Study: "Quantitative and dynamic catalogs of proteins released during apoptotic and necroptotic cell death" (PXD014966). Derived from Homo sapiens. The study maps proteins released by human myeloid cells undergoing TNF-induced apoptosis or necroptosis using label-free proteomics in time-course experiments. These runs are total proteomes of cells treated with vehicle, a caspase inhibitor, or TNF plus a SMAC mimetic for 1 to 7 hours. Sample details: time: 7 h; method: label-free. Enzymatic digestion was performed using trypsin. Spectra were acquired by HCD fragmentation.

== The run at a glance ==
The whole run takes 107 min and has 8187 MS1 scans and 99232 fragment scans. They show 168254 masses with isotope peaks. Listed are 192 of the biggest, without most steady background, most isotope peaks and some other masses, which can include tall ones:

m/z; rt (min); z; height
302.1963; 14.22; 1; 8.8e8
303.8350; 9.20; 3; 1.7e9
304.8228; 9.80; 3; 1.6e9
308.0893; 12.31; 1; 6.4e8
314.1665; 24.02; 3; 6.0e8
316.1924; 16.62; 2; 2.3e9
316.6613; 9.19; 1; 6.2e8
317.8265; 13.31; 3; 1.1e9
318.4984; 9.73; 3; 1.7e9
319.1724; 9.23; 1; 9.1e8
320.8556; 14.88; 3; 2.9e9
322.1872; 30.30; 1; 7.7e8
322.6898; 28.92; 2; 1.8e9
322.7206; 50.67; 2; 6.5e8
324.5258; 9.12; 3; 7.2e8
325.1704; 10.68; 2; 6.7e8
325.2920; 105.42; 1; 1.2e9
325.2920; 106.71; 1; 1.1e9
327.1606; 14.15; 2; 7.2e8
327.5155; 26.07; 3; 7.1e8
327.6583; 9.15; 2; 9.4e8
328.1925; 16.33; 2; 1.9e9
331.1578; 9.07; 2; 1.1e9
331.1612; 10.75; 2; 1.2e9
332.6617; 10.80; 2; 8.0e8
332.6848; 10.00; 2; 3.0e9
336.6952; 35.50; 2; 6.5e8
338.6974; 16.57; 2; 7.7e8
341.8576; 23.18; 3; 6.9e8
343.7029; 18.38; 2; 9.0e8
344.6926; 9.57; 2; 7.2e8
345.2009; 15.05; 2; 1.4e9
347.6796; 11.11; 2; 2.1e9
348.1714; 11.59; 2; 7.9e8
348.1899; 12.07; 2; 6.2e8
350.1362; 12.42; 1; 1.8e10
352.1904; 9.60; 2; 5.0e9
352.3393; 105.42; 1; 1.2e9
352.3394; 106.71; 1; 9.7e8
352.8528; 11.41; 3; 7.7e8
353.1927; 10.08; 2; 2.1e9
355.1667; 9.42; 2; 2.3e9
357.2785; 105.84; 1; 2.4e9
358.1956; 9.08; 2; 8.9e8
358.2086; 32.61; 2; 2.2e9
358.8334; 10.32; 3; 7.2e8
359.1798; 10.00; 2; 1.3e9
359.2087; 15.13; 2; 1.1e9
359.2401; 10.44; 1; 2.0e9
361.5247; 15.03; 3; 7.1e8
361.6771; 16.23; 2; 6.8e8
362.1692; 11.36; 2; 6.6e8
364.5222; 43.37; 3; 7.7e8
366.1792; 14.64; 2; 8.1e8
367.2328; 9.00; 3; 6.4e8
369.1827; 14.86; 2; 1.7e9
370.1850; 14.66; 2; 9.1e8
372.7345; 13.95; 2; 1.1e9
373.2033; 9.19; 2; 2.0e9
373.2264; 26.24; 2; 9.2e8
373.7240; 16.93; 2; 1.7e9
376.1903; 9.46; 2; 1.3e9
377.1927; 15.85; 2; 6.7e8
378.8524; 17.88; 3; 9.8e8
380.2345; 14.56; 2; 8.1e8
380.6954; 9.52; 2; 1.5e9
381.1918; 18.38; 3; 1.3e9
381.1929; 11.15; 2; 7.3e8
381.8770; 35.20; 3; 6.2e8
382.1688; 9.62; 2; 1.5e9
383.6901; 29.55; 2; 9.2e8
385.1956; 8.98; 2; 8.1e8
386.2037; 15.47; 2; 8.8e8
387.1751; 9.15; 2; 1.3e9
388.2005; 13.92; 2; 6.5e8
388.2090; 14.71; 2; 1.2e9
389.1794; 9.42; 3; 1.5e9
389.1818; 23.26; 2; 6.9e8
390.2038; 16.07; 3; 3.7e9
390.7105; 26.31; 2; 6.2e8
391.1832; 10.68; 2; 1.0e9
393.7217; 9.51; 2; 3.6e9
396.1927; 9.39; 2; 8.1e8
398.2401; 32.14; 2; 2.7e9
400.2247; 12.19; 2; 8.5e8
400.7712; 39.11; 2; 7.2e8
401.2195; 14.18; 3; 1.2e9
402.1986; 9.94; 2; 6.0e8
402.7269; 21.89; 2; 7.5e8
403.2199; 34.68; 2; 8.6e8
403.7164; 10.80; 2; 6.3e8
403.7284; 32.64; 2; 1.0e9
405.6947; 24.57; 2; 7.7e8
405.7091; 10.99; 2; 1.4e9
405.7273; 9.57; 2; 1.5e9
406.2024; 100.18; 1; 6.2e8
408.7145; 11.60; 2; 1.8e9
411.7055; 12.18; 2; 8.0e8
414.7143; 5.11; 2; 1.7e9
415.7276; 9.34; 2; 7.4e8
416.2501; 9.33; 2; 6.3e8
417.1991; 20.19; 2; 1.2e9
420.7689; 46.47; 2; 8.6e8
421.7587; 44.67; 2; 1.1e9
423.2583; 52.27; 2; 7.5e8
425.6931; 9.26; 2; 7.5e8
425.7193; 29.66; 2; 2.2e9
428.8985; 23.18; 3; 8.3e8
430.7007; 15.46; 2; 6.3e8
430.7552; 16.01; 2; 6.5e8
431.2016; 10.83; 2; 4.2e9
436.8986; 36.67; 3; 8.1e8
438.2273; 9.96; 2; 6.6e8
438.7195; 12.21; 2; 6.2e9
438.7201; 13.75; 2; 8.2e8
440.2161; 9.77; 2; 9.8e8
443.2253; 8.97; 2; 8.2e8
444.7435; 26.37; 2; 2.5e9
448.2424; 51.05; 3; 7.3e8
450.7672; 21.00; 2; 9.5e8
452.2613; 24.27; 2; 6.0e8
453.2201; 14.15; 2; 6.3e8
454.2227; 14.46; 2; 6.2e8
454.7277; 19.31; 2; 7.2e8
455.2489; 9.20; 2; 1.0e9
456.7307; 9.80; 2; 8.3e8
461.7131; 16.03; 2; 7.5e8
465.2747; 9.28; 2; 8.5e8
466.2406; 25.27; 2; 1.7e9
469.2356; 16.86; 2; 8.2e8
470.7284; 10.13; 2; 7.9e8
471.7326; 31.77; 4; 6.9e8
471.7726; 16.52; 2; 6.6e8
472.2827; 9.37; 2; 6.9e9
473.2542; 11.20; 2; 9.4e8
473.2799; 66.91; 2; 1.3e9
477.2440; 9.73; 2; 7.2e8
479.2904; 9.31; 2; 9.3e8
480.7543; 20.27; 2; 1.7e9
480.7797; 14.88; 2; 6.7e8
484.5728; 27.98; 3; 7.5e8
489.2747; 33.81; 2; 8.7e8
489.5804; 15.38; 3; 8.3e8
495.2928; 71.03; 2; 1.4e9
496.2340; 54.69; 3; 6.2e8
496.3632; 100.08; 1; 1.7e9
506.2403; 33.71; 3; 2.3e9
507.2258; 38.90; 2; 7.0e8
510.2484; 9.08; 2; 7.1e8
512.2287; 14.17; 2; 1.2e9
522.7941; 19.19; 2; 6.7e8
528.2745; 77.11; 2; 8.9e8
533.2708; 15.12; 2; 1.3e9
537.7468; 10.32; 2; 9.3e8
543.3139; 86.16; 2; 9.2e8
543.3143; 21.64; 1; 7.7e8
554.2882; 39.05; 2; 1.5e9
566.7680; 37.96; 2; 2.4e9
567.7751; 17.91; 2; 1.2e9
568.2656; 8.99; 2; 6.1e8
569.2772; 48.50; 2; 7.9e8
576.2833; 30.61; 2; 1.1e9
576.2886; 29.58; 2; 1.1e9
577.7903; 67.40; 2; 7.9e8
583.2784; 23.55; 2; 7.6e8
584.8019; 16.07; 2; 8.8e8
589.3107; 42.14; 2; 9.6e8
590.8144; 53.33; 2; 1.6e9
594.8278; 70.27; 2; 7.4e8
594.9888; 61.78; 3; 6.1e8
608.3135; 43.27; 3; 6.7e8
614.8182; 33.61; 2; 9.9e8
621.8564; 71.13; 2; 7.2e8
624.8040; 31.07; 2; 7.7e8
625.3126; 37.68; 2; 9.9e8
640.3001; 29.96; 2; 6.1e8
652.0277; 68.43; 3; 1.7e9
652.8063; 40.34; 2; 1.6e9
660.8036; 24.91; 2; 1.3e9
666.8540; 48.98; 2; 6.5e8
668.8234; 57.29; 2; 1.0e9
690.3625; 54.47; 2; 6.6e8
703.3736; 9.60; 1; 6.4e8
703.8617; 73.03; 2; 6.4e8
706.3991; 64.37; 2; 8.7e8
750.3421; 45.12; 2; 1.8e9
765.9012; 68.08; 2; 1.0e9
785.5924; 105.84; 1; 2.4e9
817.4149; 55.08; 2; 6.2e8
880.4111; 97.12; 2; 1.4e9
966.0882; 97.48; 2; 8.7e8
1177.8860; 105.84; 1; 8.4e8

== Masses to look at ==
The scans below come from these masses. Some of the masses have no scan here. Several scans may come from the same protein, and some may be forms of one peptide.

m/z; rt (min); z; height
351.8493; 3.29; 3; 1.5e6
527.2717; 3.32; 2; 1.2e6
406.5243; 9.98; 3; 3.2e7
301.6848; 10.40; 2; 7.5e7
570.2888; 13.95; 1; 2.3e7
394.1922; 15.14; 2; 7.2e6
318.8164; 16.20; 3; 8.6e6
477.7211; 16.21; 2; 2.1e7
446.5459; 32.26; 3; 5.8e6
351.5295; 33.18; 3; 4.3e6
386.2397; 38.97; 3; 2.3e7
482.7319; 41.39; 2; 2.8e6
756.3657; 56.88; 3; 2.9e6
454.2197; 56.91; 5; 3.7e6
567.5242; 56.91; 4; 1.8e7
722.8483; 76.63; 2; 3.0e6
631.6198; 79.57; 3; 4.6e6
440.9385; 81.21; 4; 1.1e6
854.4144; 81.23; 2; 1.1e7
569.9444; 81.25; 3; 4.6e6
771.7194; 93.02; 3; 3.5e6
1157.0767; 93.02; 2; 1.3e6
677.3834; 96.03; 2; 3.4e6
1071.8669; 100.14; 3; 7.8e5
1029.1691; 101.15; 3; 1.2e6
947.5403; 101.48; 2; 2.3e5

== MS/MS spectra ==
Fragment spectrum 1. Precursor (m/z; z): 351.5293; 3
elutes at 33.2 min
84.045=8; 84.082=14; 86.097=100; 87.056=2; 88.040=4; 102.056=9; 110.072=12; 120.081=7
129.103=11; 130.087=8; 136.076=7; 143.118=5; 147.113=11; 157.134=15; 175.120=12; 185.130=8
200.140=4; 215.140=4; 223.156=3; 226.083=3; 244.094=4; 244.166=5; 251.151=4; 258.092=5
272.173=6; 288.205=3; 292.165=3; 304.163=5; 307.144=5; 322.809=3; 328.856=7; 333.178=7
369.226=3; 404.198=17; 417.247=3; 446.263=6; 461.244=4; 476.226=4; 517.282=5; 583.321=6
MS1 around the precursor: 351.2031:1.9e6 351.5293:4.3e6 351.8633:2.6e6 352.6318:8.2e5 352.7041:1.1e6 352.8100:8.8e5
Matched peaks: 147.113 (y1), 333.178 (y3), 446.263 (y4), 583.321 (y5), 292.165 (y5²⁺), 304.163 (b5²⁺), 129.103 (y1-H2O), 130.087 (y1-NH3), 461.244 (y8-H2O²⁺), 215.140 (a2), 223.156 (int IH-CO), 226.083 (int EN-H2O), 244.094 (int EN), 251.151 (int IH), 84.045 (Imm-E-H2O), 84.082 (Imm-K-NH3), 86.097 (Imm-L/I), 87.056 (Imm-N), 102.056 (Imm-E), 110.072 (Imm-H)
Best match: IENIHIGEK
Confidence: 99%
Source protein: AP-3 complex subunit beta-1 (AP3B1, O00203)

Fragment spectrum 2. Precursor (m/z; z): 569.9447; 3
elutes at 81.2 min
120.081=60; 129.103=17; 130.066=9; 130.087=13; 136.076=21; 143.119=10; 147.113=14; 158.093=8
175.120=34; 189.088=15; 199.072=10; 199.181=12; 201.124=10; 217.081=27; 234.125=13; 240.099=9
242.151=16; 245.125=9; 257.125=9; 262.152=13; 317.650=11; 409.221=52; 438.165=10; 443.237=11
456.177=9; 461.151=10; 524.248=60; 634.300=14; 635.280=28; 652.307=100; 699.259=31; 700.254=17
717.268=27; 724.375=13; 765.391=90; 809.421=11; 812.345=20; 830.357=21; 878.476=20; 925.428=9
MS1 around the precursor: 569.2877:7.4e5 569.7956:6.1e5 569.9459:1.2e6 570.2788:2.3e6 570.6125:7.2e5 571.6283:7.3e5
Matched peaks: 175.120 (y1), 262.152 (y2), 409.221 (y3), 524.248 (y4), 652.307 (y5), 765.391 (y6), 878.476 (y7), 257.125 (b2), 717.268 (b6), 830.357 (b7), 158.093 (y1-NH3), 245.125 (y2-NH3), 634.300 (y5-H2O), 635.280 (y5-NH3), 317.650 (y5-H2O²⁺), 240.099 (b2-NH3), 456.177 (b4-NH3), 699.259 (b6-H2O), 812.345 (b7-H2O), 925.428 (b8-H2O), 189.088 (int SE-CO), 199.072 (int SE-H2O), 217.081 (int SE), 242.151 (int LQ), 461.151 (int SEED), 120.081 (Imm-F)
Best match: QQSEEDLLLQDFSR
Confidence: 99%
Source protein: Translocon-associated protein subunit gamma (SSR3, Q9UNL2)

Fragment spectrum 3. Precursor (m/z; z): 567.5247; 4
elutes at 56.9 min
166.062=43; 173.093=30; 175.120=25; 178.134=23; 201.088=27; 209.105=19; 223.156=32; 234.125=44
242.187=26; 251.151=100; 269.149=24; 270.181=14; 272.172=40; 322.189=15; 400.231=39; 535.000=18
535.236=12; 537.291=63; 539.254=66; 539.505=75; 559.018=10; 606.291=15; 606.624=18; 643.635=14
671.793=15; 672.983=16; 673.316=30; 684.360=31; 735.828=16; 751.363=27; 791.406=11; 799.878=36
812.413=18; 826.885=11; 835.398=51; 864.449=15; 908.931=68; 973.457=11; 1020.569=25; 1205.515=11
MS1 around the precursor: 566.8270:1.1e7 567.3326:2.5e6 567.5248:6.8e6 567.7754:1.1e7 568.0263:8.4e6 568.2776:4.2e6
Matched peaks: 175.120 (y1), 272.172 (y2), 400.231 (y3), 537.291 (y4), 269.149 (y4²⁺), 684.360 (y5), 812.413 (y6), 799.878 (y12²⁺), 835.398 (y13²⁺), 908.931 (y14²⁺), 606.291 (y14³⁺), 973.457 (y15²⁺), 672.983 (y16³⁺), 539.254 (y17⁴⁺), 251.151 (b2), 322.189 (b3), 826.885 (y13-NH3²⁺), 223.156 (a2), 173.093 (int AE-CO), 201.088 (int AE), 209.105 (int HA), 539.505 (y17⁴⁺ iso1), 606.624 (y14³⁺ iso1), 673.316 (y16³⁺ iso1)
Best match: LHAEFAAERDWEQFHQPR
Confidence: 99%
Source protein: dCTP pyrophosphatase 1 (DCTPP1, Q9H773)

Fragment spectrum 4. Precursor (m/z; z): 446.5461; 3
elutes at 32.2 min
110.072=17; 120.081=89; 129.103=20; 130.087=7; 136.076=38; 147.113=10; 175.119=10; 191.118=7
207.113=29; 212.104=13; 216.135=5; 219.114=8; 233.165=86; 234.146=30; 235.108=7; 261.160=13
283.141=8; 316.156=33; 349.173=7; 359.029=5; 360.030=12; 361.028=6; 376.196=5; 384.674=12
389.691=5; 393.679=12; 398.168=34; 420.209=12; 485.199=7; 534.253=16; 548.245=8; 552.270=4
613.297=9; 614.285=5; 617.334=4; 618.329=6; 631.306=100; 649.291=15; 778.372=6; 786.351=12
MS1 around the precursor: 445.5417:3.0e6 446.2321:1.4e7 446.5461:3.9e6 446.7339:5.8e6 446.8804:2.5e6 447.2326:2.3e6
Matched peaks: 175.119 (y1), 376.196 (y3), 548.245 (y5), 649.291 (y6), 786.351 (y7), 393.679 (y7²⁺), 552.270 (y10²⁺), 235.108 (b2), 384.674 (y7-H2O²⁺), 207.113 (a2), 110.072 (Imm-H), 120.081 (Imm-F), 136.076 (Imm-Y)
Best match: AYAFVHTGDNSR
Confidence: 99%
Source protein: Anaphase-promoting complex subunit 7 (ANAPC7, Q9UJX3)
Probably mixed in: LFPNADSK/2 at m/z 446.23, with 147.113 (y1), 234.146 (y2), 261.160 (b2), 349.173 (y3), 420.209 (y4), 534.253 (y5), 631.306 (y6), 778.372 (y7)

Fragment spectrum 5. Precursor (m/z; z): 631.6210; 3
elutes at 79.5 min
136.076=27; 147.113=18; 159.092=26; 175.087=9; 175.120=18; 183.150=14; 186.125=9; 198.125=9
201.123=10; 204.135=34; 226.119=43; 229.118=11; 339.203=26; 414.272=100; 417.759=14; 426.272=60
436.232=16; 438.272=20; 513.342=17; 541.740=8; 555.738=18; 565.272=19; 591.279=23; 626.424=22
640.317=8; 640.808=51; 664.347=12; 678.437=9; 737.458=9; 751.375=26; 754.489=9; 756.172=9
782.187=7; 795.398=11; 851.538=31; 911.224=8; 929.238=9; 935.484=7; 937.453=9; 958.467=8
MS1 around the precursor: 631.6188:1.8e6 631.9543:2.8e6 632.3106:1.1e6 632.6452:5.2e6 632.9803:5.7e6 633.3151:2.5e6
Matched peaks: 147.113 (y1), 204.135 (y2), 414.272 (y4), 513.342 (y5), 626.424 (y6), 754.489 (y7), 851.538 (y8), 426.272 (y8²⁺), 929.238 (b8), 186.125 (y2-H2O), 737.458 (y7-NH3), 417.759 (y8-NH3²⁺), 782.187 (b7-H2O), 911.224 (b8-H2O), 198.125 (int PQ-CO), 226.119 (int PQ), 339.203 (int IPQ), 438.272 (int PQLV)
Best match: ATNESEDEIPQLVPIGK with an iron(III) ion in place of three protons (+52.911 Da); the site is not settled
Confidence: 90%
Source protein: Ribosomal L1 domain-containing protein 1 (RSL1D1, O76021)

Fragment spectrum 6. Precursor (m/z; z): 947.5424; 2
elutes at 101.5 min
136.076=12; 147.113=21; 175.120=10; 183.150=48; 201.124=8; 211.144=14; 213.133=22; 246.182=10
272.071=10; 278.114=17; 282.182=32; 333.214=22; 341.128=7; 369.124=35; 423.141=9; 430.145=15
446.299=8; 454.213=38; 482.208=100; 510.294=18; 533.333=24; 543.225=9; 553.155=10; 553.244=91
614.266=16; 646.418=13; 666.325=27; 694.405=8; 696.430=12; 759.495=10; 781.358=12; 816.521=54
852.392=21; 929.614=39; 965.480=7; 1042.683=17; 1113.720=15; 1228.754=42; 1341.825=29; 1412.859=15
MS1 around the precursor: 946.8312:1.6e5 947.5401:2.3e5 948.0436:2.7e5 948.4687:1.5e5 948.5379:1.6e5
Matched peaks: 147.113 (y1), 246.182 (y2), 333.214 (y3), 446.299 (y4), 533.333 (y5), 646.418 (y6), 759.495 (y7), 816.521 (y8), 929.614 (y9), 1042.683 (y10), 1113.720 (y11), 1228.754 (y12), 1341.825 (y13), 272.071 (b2), 369.124 (b3), 482.208 (b4), 553.244 (b5), 666.325 (b6), 781.358 (b7), 852.392 (b8), 965.480 (b9), 341.128 (a3), 454.213 (a4), 183.150 (int PL-CO), 201.124 (int LS), 211.144 (int PL), 282.182 (int PLA), 510.294 (int PLALD)
Best match: (-17.03)-QC(+57.02)PLALDAILGLLSLSVK
Confidence: 99%
Source protein: Anaphase-promoting complex subunit 7 (ANAPC7, Q9UJX3)

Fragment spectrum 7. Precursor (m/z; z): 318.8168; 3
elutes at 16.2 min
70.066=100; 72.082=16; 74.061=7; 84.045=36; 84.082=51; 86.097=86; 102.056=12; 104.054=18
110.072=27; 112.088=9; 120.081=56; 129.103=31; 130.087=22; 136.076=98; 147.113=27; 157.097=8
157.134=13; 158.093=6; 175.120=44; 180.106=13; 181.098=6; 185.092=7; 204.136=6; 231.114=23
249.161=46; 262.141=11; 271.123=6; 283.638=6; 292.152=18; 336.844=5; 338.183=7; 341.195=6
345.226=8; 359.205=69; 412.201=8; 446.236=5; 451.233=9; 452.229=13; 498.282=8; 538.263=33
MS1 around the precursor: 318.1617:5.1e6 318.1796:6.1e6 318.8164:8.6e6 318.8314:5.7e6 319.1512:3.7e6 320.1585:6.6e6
Matched peaks: 147.113 (y1), 74.061 (y1²⁺), 262.141 (y2), 412.201 (y6²⁺), 129.103 (y1-H2O), 130.087 (y1-NH3), 271.123 (b2-NH3), 84.045 (Imm-E-H2O), 84.082 (Imm-K-NH3), 102.056 (Imm-E), 104.054 (Imm-M), 112.088 (Imm-R-NH3), 120.081 (Imm-F)
Best match: MREEFDK
Confidence: 85%
Source protein: Cleavage and polyadenylation specificity factor subunit 5 (NUDT21, O43809)

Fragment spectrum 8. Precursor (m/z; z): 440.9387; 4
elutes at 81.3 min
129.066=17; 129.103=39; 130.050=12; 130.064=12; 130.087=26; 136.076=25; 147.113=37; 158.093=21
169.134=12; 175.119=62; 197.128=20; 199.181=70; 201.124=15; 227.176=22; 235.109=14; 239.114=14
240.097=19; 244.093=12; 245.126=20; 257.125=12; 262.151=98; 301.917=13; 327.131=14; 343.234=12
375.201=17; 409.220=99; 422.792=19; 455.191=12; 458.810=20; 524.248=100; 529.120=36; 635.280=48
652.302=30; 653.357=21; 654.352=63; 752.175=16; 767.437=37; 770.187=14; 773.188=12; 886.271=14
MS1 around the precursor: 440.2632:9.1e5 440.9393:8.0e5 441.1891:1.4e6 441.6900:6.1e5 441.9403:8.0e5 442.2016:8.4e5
Relative to scan 2, this peptide measures about 52.91 Da heavier. The peaks in common include that scan's b2, y1, y2, y3, y4 and y5. Shifted by that mass: that scan's b6 to 770.187.
Matched peaks: 175.119 (y1), 262.151 (y2), 409.220 (y3), 524.248 (y4), 652.302 (y5), 257.125 (b2), 770.187 (b6), 158.093 (y1-NH3), 245.126 (y2-NH3), 635.280 (y5-NH3), 239.114 (b2-H2O), 240.097 (b2-NH3), 327.131 (b3-NH3), 752.175 (b6-H2O), 199.181 (int LL-CO), 227.176 (int LL), 235.109 (int FS), 244.093 (int QD)
Best match: QQSEEDLLLQDFSR and an iron(III) ion in place of three protons (+52.911 Da), position not fixed by the fragments
Confidence: 90%
Source protein: Translocon-associated protein subunit gamma (SSR3, Q9UNL2)

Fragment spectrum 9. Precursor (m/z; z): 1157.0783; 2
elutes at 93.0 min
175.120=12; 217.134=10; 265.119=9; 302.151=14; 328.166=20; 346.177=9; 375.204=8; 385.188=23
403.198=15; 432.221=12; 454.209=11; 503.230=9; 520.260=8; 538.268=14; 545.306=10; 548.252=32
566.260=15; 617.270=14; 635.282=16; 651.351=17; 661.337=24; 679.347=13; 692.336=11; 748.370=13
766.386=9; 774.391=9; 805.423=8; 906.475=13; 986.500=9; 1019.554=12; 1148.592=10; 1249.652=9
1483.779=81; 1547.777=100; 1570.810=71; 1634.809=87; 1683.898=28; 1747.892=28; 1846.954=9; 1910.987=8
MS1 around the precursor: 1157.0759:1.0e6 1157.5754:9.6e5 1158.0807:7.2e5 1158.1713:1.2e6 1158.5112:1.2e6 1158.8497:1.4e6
Matched peaks: 175.120 (y1), 432.221 (y3), 545.306 (y4), 692.336 (y5), 805.423 (y6), 906.475 (y7), 1019.554 (y8), 1148.592 (y9), 1249.652 (y10), 1547.777 (y13), 774.391 (y13²⁺), 1634.809 (y14), 1747.892 (y15), 302.151 (b3), 403.198 (b4), 566.260 (b5), 679.347 (b6), 766.386 (b7), 1483.779 (y13-CH4SO), 1570.810 (y14-CH4SO), 1683.898 (y15-CH4SO), 1846.954 (y16-CH4SO), 385.188 (b4-H2O), 548.252 (b5-H2O), 661.337 (b6-H2O), 748.370 (b7-H2O), 375.204 (a4), 538.268 (a5), 651.351 (a6), 265.119 (int TY), 328.166 (int PFT-H2O), 346.177 (int PFT)
Best match: GPFTYISPSNTELTLM(+15.99)IQER
Confidence: 99%
Source protein: Adhesion G protein-coupled receptor E5 (ADGRE5, P48960)

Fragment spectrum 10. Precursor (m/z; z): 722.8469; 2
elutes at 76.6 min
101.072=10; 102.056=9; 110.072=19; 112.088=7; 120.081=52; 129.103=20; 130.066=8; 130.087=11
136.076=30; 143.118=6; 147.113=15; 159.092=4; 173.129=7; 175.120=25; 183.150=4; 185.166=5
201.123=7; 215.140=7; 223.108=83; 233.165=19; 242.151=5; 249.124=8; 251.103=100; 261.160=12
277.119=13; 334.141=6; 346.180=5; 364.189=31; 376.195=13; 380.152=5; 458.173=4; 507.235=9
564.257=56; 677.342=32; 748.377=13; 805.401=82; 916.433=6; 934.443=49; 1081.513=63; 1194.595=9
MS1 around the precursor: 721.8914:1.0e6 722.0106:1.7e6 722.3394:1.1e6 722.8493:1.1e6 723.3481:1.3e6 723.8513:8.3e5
Matched peaks: 175.120 (y1), 376.195 (y3), 507.235 (y4), 564.257 (y5), 677.342 (y6), 748.377 (y7), 805.401 (y8), 934.443 (y9), 1081.513 (y10), 1194.595 (y11), 251.103 (b2), 364.189 (b3), 916.433 (y9-H2O), 346.180 (b3-H2O), 223.108 (a2), 233.165 (int IF-CO), 242.151 (int GAL), 249.124 (int FE-CO), 261.160 (int IF), 277.119 (int FE), 334.141 (int FEG), 102.056 (Imm-E), 112.088 (Imm-R-NH3), 120.081 (Imm-F), 136.076 (Imm-Y)
Best match: SYIFEGALGMSNR
Confidence: 99%
Source protein: Vacuolar ATPase assembly integral membrane protein VMA21 (VMA21, Q3ZAQ7)

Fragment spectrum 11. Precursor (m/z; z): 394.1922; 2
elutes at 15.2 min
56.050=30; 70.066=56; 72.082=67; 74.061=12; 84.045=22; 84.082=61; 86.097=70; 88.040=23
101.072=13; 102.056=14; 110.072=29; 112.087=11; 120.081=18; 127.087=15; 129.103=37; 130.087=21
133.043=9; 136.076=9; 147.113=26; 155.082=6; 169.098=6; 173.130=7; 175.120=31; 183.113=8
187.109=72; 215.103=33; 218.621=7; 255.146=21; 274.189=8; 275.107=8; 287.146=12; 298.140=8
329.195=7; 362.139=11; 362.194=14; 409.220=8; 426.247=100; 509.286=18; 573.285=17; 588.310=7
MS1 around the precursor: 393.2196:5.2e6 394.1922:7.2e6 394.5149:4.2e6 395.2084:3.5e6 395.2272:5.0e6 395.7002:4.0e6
Matched peaks: 175.120 (y1), 329.195 (y3), 426.247 (y4), 573.285 (y5), 287.146 (y5²⁺), 215.103 (b2), 362.139 (b3), 255.146 (y2-NH3), 409.220 (y4-NH3), 509.286 (y5-CH4SO), 298.140 (b3-CH4SO), 88.040 (a1), 187.109 (a2), 362.194 (prec-CH4SO²⁺), 127.087 (int PG-CO), 155.082 (int PG), 70.066 (Imm-P), 72.082 (Imm-V), 112.087 (Imm-R-NH3)
Best match: DVM(+15.99)PGPR
Confidence: 95%
Source protein: Adhesion G protein-coupled receptor E5 (ADGRE5, P48960)

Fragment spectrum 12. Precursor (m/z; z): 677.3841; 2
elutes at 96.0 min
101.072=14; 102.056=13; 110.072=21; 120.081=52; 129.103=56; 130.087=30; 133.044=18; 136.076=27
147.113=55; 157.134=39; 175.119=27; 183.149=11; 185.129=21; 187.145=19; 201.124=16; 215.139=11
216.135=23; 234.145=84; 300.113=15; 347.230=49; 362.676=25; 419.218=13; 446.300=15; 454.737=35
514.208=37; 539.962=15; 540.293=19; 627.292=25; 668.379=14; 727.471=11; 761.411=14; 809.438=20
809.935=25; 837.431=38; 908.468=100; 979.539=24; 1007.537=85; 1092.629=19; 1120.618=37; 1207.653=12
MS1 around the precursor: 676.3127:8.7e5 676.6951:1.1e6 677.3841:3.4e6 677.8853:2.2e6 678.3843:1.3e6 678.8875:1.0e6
Matched peaks: 147.113 (y1), 234.145 (y2), 347.230 (y3), 446.300 (y4), 727.471 (y7), 300.113 (b2), 514.208 (b4), 627.292 (b5), 362.676 (b6²⁺), 837.431 (b7), 419.218 (b7²⁺), 908.468 (b8), 454.737 (b8²⁺), 1007.537 (b9), 1120.618 (b10), 1207.653 (b11), 129.103 (y1-H2O), 130.087 (y1-NH3), 216.135 (y2-H2O), 809.438 (a7), 979.539 (a9), 1092.629 (a10), 668.379 (prec-H2O²⁺), 157.134 (int LA-CO), 185.129 (int LA), 201.124 (int LS)
Best match: C(+39.99)RVDLPLAVLSK
Confidence: 75%
Source protein: dCTP pyrophosphatase 1 (DCTPP1, Q9H773), if the peptide is right

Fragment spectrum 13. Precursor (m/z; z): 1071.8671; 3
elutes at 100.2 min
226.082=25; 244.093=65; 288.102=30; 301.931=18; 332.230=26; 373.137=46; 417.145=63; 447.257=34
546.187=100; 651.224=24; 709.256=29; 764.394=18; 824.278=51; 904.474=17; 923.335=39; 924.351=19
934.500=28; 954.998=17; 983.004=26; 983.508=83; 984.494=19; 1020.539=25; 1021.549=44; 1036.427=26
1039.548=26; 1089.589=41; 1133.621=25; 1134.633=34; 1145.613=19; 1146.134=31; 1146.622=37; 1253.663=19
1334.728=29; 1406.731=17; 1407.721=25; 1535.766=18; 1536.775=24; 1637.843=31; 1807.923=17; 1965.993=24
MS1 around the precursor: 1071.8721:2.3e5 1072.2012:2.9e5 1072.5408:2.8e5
Matched peaks: 332.230 (y3), 1020.539 (y10), 1133.621 (y11), 1406.731 (y13), 1535.766 (y14), 983.004 (y19²⁺), 1039.548 (y20²⁺), 1145.613 (y22²⁺), 1134.633 (y11 iso1), 1536.775 (y14 iso1)
Best match: (+42.01)-MDEEYDVIVLGTGLTEC(+57.02)ILSGIMSVNGKK
Confidence: 90%
Source protein: Rab GDP dissociation inhibitor alpha (GDI1, P31150)

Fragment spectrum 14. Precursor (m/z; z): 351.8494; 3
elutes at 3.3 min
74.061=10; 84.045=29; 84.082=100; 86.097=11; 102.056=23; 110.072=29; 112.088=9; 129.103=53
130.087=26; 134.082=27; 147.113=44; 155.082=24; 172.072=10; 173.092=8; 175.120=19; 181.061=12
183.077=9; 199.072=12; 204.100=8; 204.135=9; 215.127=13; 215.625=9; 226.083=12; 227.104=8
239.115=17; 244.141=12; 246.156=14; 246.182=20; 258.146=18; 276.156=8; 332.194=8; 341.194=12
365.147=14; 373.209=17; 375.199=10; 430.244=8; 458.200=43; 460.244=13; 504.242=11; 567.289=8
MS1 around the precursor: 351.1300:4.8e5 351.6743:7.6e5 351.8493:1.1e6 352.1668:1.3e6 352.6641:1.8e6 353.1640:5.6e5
Matched peaks: 147.113 (y1), 74.061 (y1²⁺), 204.135 (y2), 341.194 (y3), 567.289 (y5), 258.146 (b2), 129.103 (y1-H2O), 130.087 (y1-NH3), 84.045 (Imm-E-H2O), 84.082 (Imm-K-NH3), 102.056 (Imm-E), 110.072 (Imm-H)
Best match: KEQTPEHGK
Confidence: 99%
Source protein: Ribosomal L1 domain-containing protein 1 (RSL1D1, O76021)

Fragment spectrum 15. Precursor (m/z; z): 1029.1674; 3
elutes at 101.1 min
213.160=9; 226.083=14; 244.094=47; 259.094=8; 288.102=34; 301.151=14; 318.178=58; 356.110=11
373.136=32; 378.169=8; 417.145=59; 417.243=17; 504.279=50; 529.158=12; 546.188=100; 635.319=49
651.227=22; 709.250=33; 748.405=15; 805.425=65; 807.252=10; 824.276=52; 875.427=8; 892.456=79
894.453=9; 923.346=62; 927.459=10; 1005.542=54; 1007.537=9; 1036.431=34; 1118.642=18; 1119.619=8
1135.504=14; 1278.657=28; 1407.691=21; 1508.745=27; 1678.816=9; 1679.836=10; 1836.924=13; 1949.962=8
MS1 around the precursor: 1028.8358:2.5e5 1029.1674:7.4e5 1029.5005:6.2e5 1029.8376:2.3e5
Against scan 13, the neutral mass is about 128.10 Da lighter. Shifted by that mass: that scan's y10 to 892.456 (y9 here), y11 to 1005.542 (y10 here), y13 to 1278.657 (y12 here), y14 to 1407.691 (y13 here).
Matched peaks: 318.178 (y3), 417.243 (y4), 504.279 (y5), 635.319 (y6), 748.405 (y7), 805.425 (y8), 892.456 (y9), 1005.542 (y10), 1278.657 (y12), 1407.691 (y13), 1508.745 (y14), 1836.924 (y18), 301.151 (y3-NH3), 875.427 (y9-NH3), 529.158 (b4-H2O), 807.252 (b6-H2O), 213.160 (int VI), 259.094 (int EE), 378.169 (int YDV)
Best match: (+42.01)-MDEEYDVIVLGTGLTEC(+57.02)ILSGIMSVNGK
Confidence: 90%
Source protein: Rab GDP dissociation inhibitor alpha (GDI1, P31150)

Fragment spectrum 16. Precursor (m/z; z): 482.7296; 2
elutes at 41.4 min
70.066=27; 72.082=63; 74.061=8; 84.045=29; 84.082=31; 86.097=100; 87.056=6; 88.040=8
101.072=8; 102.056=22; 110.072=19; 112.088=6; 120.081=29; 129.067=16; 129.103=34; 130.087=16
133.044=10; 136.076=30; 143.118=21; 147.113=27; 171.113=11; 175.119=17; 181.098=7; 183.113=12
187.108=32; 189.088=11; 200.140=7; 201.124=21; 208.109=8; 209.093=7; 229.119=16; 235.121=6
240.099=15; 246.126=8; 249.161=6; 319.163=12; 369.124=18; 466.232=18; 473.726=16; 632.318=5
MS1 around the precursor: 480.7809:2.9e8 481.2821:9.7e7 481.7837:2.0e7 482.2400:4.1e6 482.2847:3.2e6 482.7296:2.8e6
Matched peaks: 147.113 (y1), 319.163 (y3), 466.232 (y4), 129.103 (y1-H2O), 130.087 (y1-NH3), 208.109 (b2-H2O), 209.093 (b2-NH3), 369.124 (b3-NH3), 101.072 (a1), 473.726 (prec-H2O²⁺), 70.066 (Imm-P), 84.045 (Imm-Q-NH3), 84.082 (Imm-K-NH3), 86.097 (Imm-L/I), 88.040 (Imm-D), 120.081 (Imm-F), 133.044 (Imm-C(cam))
Best match: QPC(+57.02)IFGDK
Confidence: 90%
Source protein: AP-3 complex subunit beta-1 (AP3B1, O00203)

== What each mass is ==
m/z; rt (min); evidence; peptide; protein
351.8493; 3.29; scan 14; KEQTPEHGK; RSL1D1
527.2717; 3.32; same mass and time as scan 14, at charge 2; KEQTPEHGK; RSL1D1
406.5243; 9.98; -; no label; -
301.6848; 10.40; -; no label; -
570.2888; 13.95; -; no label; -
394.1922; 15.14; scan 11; DVM(+15.99)PGPR; ADGRE5
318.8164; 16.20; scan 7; MREEFDK; NUDT21
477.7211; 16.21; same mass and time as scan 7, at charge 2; MREEFDK; NUDT21
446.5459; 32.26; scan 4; AYAFVHTGDNSR; ANAPC7
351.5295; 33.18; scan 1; IENIHIGEK; AP3B1
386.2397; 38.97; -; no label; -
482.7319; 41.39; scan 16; QPC(+57.02)IFGDK; AP3B1
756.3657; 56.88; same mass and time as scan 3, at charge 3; LHAEFAAERDWEQFHQPR; DCTPP1
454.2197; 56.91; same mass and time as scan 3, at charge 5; LHAEFAAERDWEQFHQPR; DCTPP1
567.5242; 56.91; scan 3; LHAEFAAERDWEQFHQPR; DCTPP1
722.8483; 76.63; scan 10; SYIFEGALGMSNR; VMA21
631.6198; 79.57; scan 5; ATNESEDEIPQLVPIGK, carrying an iron(III) ion in place of three protons (+52.911 Da) at an undetermined site; RSL1D1
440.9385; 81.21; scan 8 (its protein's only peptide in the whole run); QQSEEDLLLQDFSR and an iron(III) ion in place of three protons (+52.911 Da), position not fixed by the fragments; SSR3 (rests on one peptide)
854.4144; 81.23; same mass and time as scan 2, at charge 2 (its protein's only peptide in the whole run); QQSEEDLLLQDFSR; SSR3 (rests on one peptide)
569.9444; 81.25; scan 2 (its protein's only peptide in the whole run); QQSEEDLLLQDFSR; SSR3 (rests on one peptide)
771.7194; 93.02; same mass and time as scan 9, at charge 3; GPFTYISPSNTELTLM(+15.99)IQER; ADGRE5
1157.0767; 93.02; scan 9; GPFTYISPSNTELTLM(+15.99)IQER; ADGRE5
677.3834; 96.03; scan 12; C(+39.99)RVDLPLAVLSK (uncertain); DCTPP1, if the peptide is right
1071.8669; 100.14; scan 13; (+42.01)-MDEEYDVIVLGTGLTEC(+57.02)ILSGIMSVNGKK; GDI1
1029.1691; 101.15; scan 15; (+42.01)-MDEEYDVIVLGTGLTEC(+57.02)ILSGIMSVNGK; GDI1
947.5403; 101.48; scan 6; (-17.03)-QC(+57.02)PLALDAILGLLSLSVK; ANAPC7

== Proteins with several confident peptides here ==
- Scans 1 and 16: 2 peptides of AP-3 complex subunit beta-1 (AP3B1, O00203). These scans cover residues 891-898 and 914-922 of its 1094 residues.
- Scans 4 and 6: 2 peptides of Anaphase-promoting complex subunit 7 (ANAPC7, Q9UJX3). These scans cover residues 164-181 and 208-219 of its 565 residues.
- Scans 5 and 14: 2 peptides of Ribosomal L1 domain-containing protein 1 (RSL1D1, O76021). These scans cover residues 337-345 and 357-373 of its 490 residues.
- Scans 9 and 11: 2 peptides of Adhesion G protein-coupled receptor E5 (ADGRE5, P48960). These scans cover residues 348-367 and 484-490 of its 835 residues.
- Scans 13 and 15: 2 peptides of Rab GDP dissociation inhibitor alpha (GDI1, P31150). These scans cover residues 1-29 of its 447 residues.